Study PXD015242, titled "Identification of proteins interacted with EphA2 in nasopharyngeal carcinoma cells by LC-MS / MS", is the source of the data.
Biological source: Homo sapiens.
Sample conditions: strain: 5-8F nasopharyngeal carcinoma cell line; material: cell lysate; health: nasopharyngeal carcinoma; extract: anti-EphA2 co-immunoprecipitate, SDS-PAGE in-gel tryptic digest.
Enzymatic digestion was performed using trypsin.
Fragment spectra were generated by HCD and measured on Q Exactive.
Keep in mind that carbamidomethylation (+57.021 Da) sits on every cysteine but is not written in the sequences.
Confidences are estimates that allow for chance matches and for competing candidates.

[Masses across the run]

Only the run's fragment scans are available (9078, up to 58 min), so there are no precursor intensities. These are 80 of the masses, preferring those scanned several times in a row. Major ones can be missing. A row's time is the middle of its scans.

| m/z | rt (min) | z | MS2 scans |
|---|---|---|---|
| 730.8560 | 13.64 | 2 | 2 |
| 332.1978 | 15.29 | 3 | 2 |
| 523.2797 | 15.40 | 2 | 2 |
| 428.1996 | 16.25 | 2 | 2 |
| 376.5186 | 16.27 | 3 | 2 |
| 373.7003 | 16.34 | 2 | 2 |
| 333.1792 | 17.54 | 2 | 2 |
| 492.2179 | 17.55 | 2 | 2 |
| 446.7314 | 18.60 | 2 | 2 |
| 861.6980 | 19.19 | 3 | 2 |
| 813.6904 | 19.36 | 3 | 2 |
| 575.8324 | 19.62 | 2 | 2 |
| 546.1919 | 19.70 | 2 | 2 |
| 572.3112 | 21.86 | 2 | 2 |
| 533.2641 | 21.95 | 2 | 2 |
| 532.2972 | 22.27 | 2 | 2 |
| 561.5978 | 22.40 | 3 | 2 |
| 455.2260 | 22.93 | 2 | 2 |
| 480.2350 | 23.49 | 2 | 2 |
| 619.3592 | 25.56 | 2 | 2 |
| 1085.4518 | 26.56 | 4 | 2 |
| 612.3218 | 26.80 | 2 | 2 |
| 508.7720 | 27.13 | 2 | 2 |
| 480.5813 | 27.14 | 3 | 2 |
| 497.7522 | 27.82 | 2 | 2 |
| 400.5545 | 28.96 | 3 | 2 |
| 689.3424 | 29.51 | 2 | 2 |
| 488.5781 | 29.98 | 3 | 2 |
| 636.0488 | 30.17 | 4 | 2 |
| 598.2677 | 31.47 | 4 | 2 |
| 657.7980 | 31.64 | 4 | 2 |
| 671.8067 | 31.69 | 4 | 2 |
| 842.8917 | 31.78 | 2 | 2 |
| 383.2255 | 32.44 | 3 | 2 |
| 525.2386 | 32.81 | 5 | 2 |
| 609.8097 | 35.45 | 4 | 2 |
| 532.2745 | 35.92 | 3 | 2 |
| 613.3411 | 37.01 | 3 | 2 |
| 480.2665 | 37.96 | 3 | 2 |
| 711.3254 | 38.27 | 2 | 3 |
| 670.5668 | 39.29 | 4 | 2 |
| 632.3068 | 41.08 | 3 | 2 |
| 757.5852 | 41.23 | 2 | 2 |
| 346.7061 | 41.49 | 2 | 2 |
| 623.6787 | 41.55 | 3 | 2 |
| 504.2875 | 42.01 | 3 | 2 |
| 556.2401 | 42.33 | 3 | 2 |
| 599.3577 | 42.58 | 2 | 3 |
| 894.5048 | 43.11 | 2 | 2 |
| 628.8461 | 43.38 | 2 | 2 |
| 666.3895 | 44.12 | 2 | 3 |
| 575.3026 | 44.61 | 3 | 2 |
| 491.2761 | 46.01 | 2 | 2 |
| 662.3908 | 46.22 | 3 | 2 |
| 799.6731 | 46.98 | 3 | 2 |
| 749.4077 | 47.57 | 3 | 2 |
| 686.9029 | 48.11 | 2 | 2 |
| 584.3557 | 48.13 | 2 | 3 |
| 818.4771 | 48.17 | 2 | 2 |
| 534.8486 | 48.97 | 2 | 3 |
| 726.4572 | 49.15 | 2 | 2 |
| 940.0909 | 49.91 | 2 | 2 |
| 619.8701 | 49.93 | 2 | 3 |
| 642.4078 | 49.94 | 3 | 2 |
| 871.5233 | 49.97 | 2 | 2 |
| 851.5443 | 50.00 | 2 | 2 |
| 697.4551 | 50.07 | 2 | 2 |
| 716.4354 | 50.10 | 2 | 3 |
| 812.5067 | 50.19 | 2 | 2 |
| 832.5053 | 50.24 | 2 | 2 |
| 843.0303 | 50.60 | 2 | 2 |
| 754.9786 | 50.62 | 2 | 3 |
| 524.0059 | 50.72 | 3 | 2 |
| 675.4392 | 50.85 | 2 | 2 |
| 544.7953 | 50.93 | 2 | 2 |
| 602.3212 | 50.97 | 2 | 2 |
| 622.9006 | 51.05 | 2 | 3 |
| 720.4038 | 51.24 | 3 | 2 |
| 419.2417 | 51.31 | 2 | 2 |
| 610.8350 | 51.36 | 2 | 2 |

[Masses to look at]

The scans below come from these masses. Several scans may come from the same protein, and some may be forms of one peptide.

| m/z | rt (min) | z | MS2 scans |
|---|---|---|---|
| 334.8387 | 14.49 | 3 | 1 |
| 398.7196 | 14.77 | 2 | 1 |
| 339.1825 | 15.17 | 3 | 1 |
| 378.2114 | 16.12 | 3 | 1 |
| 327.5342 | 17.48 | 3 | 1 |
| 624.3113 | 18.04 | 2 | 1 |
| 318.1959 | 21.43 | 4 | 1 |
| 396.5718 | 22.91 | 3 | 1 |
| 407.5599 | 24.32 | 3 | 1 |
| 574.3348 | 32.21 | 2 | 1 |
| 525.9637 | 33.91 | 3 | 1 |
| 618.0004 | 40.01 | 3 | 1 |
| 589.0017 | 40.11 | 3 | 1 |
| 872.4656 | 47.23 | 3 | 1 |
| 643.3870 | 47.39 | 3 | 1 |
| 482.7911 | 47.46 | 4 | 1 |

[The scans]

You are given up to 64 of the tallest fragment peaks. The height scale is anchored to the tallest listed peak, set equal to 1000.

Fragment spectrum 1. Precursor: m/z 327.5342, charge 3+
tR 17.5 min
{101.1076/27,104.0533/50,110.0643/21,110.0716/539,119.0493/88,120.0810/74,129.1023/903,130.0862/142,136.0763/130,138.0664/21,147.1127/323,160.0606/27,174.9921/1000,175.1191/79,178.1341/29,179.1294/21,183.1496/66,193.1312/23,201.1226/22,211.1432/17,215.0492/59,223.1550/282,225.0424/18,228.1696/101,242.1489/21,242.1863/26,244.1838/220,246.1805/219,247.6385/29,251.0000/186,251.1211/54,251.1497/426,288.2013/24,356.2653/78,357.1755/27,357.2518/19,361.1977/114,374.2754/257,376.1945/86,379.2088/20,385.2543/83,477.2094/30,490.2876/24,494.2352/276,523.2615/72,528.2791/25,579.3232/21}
Ranking:
- HLQDIKVK	0.99
Assigned peaks: y1 +K at 147.11; y2 +V at 246.18; y3 +K at 374.28; y4++ +I at 244.18; b2 +HL at 251.15; b3 +Q at 379.21; b4 +D at 494.24; y1-H2O at 129.10; y1-NH3 at 130.09; y2-H2O at 228.17; y3-H2O at 356.27; y3-NH3 at 357.25; y3-NH3++ at 179.13; b3-H2O at 361.20; b4-NH3 at 477.21; a2 at 223.16; internal LQ at 242.15; internal IK at 242.19; internal LQD at 357.18; imm K at 101.11; imm H at 110.07

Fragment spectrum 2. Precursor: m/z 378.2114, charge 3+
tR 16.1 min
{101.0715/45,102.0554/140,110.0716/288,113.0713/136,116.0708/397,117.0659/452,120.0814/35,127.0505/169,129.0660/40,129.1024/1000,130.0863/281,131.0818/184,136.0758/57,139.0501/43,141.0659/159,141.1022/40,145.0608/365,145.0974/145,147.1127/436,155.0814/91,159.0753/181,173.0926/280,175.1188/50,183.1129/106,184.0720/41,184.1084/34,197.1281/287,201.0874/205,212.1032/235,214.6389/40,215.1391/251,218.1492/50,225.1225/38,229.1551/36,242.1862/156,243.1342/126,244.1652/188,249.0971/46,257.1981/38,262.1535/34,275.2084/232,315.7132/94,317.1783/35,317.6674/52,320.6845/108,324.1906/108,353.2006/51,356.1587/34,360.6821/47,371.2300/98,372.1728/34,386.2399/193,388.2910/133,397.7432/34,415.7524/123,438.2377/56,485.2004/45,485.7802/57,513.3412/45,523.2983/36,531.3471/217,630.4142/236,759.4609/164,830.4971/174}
Ranking:
- GSGTAEVE[Methyl]LKK	0.90
Assigned peaks: y1 +K at 147.11; y2 +K at 275.21; y3 +L at 388.29; y4 +E[Methyl] at 531.35; y5 +V at 630.41; y5++ at 315.71; y6 +E at 759.46; y7 +A at 830.50; y7++ at 415.75; b2 +GS at 145.06; y1-H2O at 129.10; y1-NH3 at 130.09; y2-H2O at 257.20; y4-H2O at 513.34; y6-H2O++ at 371.23; y9-H2O++ at 485.78; b2-H2O at 127.05; b3-H2O at 184.07; b5-H2O at 356.16; b6-H2O at 485.20; a2 at 117.07; imm E at 102.06

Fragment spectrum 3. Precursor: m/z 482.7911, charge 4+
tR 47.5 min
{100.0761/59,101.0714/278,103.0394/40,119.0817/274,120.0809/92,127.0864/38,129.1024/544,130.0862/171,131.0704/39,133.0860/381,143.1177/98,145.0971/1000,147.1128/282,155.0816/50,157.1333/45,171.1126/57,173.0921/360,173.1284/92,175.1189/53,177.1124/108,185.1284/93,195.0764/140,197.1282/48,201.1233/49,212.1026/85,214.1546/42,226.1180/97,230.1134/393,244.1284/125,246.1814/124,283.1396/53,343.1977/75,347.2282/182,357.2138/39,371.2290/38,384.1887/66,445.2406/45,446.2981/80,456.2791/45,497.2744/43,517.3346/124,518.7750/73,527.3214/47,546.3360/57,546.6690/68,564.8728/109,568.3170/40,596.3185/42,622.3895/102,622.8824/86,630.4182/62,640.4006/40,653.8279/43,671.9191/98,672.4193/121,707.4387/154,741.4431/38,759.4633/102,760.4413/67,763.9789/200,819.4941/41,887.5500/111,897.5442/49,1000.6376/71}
Ranking:
- TATQLAVN[Deamidated]KIKEIAVTVK	0.98
Assigned peaks: y1 +K at 147.11; y2 +V at 246.18; y3 +T at 347.23; y4 +V at 446.30; y5 +A at 517.33; y6 +I at 630.42; y7 +E at 759.46; y8 +K at 887.55; y9 +I at 1000.64; y10++ +K at 564.87; y11++ +N[Deamidated] at 622.39; y12++ +V at 671.92; y13++ +A at 707.44; y14++ +L at 763.98; b2 +TA at 173.09; y1-H2O at 129.10; y1-NH3 at 130.09; y7-H2O++ at 371.23; y15-NH3++ at 819.49; b2-H2O at 155.08; b4-H2O at 384.19; b5-H2O at 497.27; a2 at 145.10; internal AV-CO at 143.12; internal LA-CO at 157.13; internal AV at 171.11; internal VT-CO at 173.13; internal LA at 185.13; internal VT at 201.12; internal TQ-H2O at 212.10; internal TQ at 230.11; internal N[Deamidated]K at 244.13; internal TQL at 343.20; internal N[Deamidated]KI at 357.21; internal VN[Deamidated]KI at 456.28; imm Q at 101.07; y12++ M+1 at 672.42

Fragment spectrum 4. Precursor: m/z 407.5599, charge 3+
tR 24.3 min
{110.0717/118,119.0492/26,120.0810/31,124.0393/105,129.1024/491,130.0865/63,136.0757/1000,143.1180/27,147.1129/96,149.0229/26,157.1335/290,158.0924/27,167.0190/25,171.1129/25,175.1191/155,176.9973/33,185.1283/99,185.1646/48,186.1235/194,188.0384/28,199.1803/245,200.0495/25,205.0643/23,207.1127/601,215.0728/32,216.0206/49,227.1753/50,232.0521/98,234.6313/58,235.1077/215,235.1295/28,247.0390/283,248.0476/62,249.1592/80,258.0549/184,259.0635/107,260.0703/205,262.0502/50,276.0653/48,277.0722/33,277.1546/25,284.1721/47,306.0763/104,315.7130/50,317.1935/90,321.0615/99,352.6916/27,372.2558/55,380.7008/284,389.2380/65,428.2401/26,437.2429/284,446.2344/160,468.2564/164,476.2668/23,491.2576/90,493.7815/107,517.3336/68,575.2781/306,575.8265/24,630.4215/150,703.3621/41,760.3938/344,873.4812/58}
Ranking: none found

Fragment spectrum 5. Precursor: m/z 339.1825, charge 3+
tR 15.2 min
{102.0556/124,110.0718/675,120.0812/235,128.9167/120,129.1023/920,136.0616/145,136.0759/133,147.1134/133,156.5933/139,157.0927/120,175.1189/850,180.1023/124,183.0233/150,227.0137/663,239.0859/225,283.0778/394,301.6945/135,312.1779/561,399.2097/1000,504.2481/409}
Ranking:
- KLM[Oxidation]DLSHR	0.95
Assigned peaks: y1 +R at 175.12; y2 +H at 312.18; y2++ at 156.59; y3 +S at 399.21; b4 at 504.25; imm H at 110.07

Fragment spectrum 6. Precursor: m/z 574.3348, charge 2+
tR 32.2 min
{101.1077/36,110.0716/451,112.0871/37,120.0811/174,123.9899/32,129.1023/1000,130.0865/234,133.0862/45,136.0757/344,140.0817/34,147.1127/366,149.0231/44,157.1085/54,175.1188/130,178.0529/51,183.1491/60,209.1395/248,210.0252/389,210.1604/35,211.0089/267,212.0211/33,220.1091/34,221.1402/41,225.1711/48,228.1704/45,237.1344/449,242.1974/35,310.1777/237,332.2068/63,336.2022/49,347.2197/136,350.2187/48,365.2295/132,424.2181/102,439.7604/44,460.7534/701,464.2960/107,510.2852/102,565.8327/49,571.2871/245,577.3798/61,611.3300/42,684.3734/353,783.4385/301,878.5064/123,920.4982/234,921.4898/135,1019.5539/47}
Ranking:
- KVHVIFNYK	0.99
Assigned peaks: y1 +K at 147.11; y2 +Y at 310.18; y3 +N at 424.22; y4 +F at 571.29; y5 +I at 684.37; y6 +V at 783.44; y7 +H at 920.50; y7++ at 460.75; y8++ +V at 510.29; b2 +KV at 228.17; b3 +H at 365.23; b4 +V at 464.30; b5 +I at 577.38; y1-H2O at 129.10; y1-NH3 at 130.09; b2-H2O at 210.16; b3-H2O at 347.22; a1 at 101.11; internal VH-CO at 209.14; internal VH at 237.13; internal VHV at 336.20; internal HVI at 350.22; imm H at 110.07; imm F at 120.08; imm Y at 136.08

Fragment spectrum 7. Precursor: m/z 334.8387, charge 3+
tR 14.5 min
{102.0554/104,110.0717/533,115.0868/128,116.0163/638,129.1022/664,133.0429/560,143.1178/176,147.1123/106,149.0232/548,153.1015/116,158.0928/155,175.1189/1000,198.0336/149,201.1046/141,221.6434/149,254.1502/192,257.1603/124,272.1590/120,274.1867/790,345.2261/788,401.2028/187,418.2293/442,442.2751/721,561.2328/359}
Ranking:
- KE[Methyl]ECPAVR	0.85
Assigned peaks: y1 +R at 175.12; y2 +V at 274.19; y3 +A at 345.23; y4 +P at 442.28; y4++ at 221.64; b2 +KE[Methyl] at 272.16; b3 +E at 401.20; b3++ at 201.10; b4 +C at 561.23; y1-NH3 at 158.09; y2-NH3 at 257.16; b2-H2O at 254.15; imm E at 102.06; imm C(cam) at 133.04

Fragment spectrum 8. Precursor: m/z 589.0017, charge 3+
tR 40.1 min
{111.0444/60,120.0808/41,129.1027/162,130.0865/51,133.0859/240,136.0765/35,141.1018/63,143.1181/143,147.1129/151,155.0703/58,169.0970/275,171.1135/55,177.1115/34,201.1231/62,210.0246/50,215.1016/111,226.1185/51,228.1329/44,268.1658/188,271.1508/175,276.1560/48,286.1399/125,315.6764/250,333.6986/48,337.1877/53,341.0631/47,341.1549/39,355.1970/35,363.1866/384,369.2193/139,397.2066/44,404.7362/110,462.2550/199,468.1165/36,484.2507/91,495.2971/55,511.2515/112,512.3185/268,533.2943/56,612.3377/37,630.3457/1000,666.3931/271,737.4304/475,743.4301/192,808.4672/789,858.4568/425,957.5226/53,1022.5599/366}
Ranking:
- KGVNLPGAAVDLPAVSEK	0.99
Assigned peaks: y1 +K at 147.11; y2 +E at 276.16; y3 +S at 363.19; y4 +V at 462.26; y5 +A at 533.29; y6 +P at 630.35; y6++ at 315.68; y7 +L at 743.43; y8 +D at 858.46; y9 +V at 957.52; b5 at 512.32; b7 +PG at 666.39; b7++ at 333.70; b8 +A at 737.43; b8++ at 369.22; b9 +A at 808.47; b9++ at 404.74; b11 +VD at 1022.56; y1-H2O at 129.10; y1-NH3 at 130.09; y6-H2O at 612.34; b2-NH3 at 169.10; b3-NH3 at 268.17; b5-NH3 at 495.30; internal AV-CO at 143.12; internal AV at 171.11; internal VD at 215.10; internal PGA at 226.12; internal NL at 228.13; internal AVD at 286.14; internal PAVS at 355.20; internal DLPA at 397.21; internal PGAAVD at 511.25

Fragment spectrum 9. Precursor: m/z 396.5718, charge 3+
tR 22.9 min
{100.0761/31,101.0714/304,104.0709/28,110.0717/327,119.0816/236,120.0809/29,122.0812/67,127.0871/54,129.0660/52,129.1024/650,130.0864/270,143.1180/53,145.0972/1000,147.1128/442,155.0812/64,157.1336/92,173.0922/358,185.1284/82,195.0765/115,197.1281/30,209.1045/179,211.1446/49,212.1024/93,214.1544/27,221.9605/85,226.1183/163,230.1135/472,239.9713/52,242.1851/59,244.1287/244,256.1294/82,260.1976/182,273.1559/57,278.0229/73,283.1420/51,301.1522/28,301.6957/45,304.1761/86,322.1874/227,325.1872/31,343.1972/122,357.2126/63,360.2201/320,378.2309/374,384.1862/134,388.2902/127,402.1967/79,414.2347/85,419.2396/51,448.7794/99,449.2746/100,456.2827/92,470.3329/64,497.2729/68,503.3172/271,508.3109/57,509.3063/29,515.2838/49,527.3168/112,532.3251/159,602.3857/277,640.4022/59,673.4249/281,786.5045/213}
Compared with scan 3, this peptide measures about 740.44 Da lighter. Recurring here: scan 3's b2 and y1. Shifted by that mass, divided by the ion's charge: that scan's y9 to 260.20 (y2 here), y12++ to 301.70 (y5++ here).
Ranking:
- TATQLAVN[Deamidated]KIK	0.99
Assigned peaks: y1 +K at 147.11; y2 +I at 260.20; y3 +K at 388.29; y4 +N[Deamidated] at 503.32; y5 +V at 602.39; y5++ at 301.70; y6 +A at 673.42; y7 +L at 786.50; y9++ +TQ at 508.31; b2 +TA at 173.09; b4 +TQ at 402.20; b5 +L at 515.28; y1-H2O at 129.10; y1-NH3 at 130.09; y2-H2O at 242.19; y8-NH3++ at 449.27; b2-H2O at 155.08; b3-H2O at 256.13; b4-H2O at 384.19; b5-H2O at 497.27; a2 at 145.10; internal LA-CO at 157.13; internal LA at 185.13; internal TQ-H2O at 212.10; internal TQ at 230.11; internal N[Deamidated]K at 244.13; internal ATQ-H2O at 283.14; internal ATQ at 301.15; internal TQL-H2O at 325.19; internal TQL at 343.20; internal N[Deamidated]KI at 357.21; internal ATQL at 414.23; internal VN[Deamidated]KI at 456.28; imm Q at 101.07

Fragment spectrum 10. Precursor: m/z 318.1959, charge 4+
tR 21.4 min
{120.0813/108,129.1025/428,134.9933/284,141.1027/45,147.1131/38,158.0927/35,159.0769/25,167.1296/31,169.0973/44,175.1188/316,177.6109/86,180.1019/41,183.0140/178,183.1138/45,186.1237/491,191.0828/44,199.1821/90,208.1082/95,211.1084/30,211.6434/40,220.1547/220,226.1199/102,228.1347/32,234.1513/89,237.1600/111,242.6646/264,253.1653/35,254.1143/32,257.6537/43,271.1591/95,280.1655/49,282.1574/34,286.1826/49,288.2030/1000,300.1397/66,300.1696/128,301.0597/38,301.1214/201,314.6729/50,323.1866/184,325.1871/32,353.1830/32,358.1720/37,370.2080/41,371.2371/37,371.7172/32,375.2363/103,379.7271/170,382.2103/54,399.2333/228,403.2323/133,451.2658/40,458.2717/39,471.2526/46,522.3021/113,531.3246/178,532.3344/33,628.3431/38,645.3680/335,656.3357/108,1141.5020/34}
Ranking:
- GKNVLINKDIR	0.99
Assigned peaks: y1 +R at 175.12; y2 +I at 288.20; y3 +D at 403.23; y4 +K at 531.32; y5 +N at 645.37; y5++ at 323.19; y6++ +I at 379.73; b2 +GK at 186.12; b3 +N at 300.17; b4 +V at 399.23; y1-NH3 at 158.09; y4-NH3++ at 257.65; y5-NH3 at 628.34; y5-NH3++ at 314.67; b2-NH3 at 169.10; b3-H2O at 282.16; b4-NH3 at 382.21; a4 at 371.24; internal IN at 228.13; internal NKD at 358.17; internal INKD at 471.25

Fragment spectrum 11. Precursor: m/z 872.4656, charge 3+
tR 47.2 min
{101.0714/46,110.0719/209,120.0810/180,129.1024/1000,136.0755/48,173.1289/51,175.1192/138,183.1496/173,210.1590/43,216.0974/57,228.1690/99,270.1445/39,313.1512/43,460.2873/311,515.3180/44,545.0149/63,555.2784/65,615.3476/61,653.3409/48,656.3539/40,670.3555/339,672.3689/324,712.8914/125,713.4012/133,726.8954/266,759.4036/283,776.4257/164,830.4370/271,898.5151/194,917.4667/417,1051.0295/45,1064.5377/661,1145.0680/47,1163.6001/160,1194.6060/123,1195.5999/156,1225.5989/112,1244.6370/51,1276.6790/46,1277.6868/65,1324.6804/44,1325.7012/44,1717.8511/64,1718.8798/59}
Ranking: unassigned

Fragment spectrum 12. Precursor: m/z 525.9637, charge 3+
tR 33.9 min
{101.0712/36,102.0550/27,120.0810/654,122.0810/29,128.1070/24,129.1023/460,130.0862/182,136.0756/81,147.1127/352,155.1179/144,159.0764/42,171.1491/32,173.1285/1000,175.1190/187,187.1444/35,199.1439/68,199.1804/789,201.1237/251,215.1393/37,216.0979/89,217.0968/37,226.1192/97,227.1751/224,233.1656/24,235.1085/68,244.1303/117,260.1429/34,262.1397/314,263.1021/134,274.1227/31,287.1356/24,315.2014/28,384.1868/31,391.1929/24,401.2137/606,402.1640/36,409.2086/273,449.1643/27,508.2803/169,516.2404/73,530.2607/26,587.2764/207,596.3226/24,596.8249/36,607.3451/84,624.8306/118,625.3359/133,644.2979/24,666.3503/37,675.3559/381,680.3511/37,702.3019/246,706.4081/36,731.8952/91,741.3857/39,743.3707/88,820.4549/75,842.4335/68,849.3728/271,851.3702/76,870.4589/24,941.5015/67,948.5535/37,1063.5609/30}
Ranking:
- ILTGGADKNVVVFDK	0.99
Assigned peaks: y1 +K at 147.11; y2 +D at 262.14; y3 +F at 409.21; y4 +V at 508.28; y5 +V at 607.35; y6 +V at 706.41; y7 +N at 820.45; y8 +K at 948.55; y11++ +GAD at 596.32; y12++ +G at 624.83; y13++ +T at 675.36; y14++ +L at 731.90; b2 +IL at 227.18; b9 at 870.46; y1-H2O at 129.10; y1-NH3 at 130.09; y2-H2O at 244.13; y3-H2O at 391.19; y13-H2O++ at 666.35; a2 at 199.18; internal TG at 159.08; internal VV-CO at 171.15; internal LT-CO at 187.14; internal VV at 199.14; internal LT at 215.14; internal TGG at 216.10; internal FD-CO at 235.11; internal FD at 263.10; internal TGGA at 287.14; imm F at 120.08; y11++ M+1 at 596.82; y12++ M+1 at 625.34

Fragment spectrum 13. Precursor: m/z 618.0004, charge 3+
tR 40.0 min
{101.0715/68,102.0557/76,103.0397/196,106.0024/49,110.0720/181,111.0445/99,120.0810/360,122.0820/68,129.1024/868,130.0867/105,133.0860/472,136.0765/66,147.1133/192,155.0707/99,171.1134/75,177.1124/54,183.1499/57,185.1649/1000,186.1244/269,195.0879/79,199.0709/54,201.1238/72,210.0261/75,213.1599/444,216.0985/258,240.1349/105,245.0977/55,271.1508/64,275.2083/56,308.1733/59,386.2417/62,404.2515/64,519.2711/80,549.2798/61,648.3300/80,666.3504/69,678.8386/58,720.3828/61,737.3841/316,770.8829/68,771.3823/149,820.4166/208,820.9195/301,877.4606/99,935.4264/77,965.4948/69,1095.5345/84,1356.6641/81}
Ranking: no confident match

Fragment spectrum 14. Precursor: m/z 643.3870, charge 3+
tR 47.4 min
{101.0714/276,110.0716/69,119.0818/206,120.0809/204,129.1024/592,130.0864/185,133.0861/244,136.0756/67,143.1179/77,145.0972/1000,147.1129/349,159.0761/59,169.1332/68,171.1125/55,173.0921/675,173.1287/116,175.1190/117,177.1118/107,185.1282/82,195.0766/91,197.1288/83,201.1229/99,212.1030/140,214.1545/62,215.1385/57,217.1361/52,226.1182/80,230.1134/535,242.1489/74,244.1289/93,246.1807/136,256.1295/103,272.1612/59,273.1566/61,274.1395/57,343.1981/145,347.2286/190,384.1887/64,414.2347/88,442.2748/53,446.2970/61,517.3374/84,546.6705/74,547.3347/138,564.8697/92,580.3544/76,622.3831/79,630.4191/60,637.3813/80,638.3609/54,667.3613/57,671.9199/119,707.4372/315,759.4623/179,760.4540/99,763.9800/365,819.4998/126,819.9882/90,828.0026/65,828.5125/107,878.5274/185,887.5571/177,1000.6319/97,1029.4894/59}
The same neutral mass as scan 3, at another charge and at about the same time. Recurring here: that scan's y7, y8, y9, y10++, y11++, y12++, y13++ and y14++.
Ranking:
- TATQLAVN[Deamidated]KIKEIAVTVK	0.98
Assigned peaks: y1 +K at 147.11; y2 +V at 246.18; y3 +T at 347.23; y4 +V at 446.30; y5 +A at 517.34; y6 +I at 630.42; y7 +E at 759.46; y8 +K at 887.56; y9 +I at 1000.63; y10++ +K at 564.87; y11++ +N[Deamidated] at 622.38; y12++ +V at 671.92; y13++ +A at 707.44; y14++ +L at 763.98; y15++ +Q at 828.00; y16++ +T at 878.53; b2 +TA at 173.09; b3 +T at 274.14; y1-H2O at 129.10; y1-NH3 at 130.09; y4-NH3++ at 215.14; y15-NH3++ at 819.50; b3-H2O at 256.13; b4-H2O at 384.19; a2 at 145.10; prec-H2O+++ at 637.38; internal AV-CO at 143.12; internal AV at 171.11; internal VT-CO at 173.13; internal LA at 185.13; internal VT at 201.12; internal TQ-H2O at 212.10; internal QL-CO at 214.15; internal TQ at 230.11; internal QL at 242.15; internal N[Deamidated]K at 244.13; internal AVT at 272.16; internal TQL at 343.20; internal ATQL at 414.23; imm Q at 101.07

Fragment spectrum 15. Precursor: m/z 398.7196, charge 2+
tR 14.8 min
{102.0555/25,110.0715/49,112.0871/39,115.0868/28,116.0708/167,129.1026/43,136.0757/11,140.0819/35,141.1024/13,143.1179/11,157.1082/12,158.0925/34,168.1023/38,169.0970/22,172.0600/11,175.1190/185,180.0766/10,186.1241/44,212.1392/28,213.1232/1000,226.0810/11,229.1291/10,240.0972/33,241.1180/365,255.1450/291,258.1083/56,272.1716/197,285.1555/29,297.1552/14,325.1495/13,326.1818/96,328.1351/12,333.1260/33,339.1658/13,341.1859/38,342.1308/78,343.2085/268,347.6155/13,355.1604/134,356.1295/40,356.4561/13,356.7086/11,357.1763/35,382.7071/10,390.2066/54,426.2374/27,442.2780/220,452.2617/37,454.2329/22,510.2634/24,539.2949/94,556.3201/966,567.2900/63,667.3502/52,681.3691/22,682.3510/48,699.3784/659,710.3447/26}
Ranking:
- PE[Methyl]NVAPR	0.90
Assigned peaks: y1 +R at 175.12; y2 +P at 272.17; y3 +A at 343.21; y4 +V at 442.28; y5 +N at 556.32; y6 +E[Methyl] at 699.38; b2 +PE[Methyl] at 241.12; b3 +N at 355.16; b4 +V at 454.23; y1-H2O at 157.11; y1-NH3 at 158.09; y2-NH3 at 255.15; y3-NH3 at 326.18; y5-NH3 at 539.29; y6-H2O at 681.37; y6-NH3 at 682.35; y6-H2O++ at 341.19; a2 at 213.12; a4 at 426.24; prec-NH3++ at 390.21; internal AP-CO at 141.10; internal AP at 169.10; internal E[Methyl]N-H2O at 240.10; internal E[Methyl]N at 258.11; internal NVA at 285.16; internal E[Methyl]NV-H2O at 339.17; internal E[Methyl]NV at 357.18; imm R-NH3 at 112.09

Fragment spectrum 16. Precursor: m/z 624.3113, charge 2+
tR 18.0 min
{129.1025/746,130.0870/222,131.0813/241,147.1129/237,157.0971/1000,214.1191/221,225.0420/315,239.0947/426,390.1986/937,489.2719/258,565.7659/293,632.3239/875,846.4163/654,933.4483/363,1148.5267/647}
Ranking:
- VGGTSDVE[Methyl]VNEK	0.85
Assigned peaks: y1 +K at 147.11; y3 +NE at 390.20; y4 +V at 489.27; y5 +E[Methyl] at 632.32; y7 +DV at 846.42; y8 +S at 933.45; y11 +GGT at 1148.53; b2 +VG at 157.10; b3 +G at 214.12; y1-NH3 at 130.09; y11-H2O++ at 565.77; a2 at 129.10

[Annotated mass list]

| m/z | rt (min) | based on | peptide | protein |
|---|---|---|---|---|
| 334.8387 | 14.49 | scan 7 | KE[Methyl]ECPAVR | P4HB |
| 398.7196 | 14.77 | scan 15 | PE[Methyl]NVAPR | CCT4 |
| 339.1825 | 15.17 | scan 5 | KLM[Oxidation]DLSHR | NUP54 |
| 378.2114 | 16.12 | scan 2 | GSGTAEVE[Methyl]LKK | PKM |
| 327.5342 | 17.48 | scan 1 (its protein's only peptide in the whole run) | HLQDIKVK | NAP1L4 (rests on one peptide) |
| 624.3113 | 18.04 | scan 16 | VGGTSDVE[Methyl]VNEK | HSPD1 |
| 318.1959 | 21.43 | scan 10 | GKNVLINKDIR | CALR |
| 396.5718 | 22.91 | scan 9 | TATQLAVN[Deamidated]KIK | CCT7 |
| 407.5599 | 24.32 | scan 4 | unknown | - |
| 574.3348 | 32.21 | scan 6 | KVHVIFNYK | CALR |
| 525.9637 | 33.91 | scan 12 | ILTGGADKNVVVFDK | PRPF19 |
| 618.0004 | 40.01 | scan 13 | unknown | - |
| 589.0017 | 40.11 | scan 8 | KGVNLPGAAVDLPAVSEK | PKM |
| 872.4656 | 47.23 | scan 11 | unknown | - |
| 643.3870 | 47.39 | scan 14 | TATQLAVN[Deamidated]KIKEIAVTVK | CCT7 |
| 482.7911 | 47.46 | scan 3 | TATQLAVN[Deamidated]KIKEIAVTVK | CCT7 |

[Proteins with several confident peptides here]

- Scans 2 and 8: 2 peptides of Pyruvate kinase PKM (PKM, P14618). These scans cover residues 126-136 and 207-224 of its 531 residues.
- Scans 3, 9 and 14: 2 peptides of T-complex protein 1 subunit eta (CCT7, Q99832). These scans cover residues 127-144 of its 543 residues.
- Scans 6 and 10: 2 peptides of Calreticulin (CALR, P27797). These scans cover residues 143-162 of its 417 residues.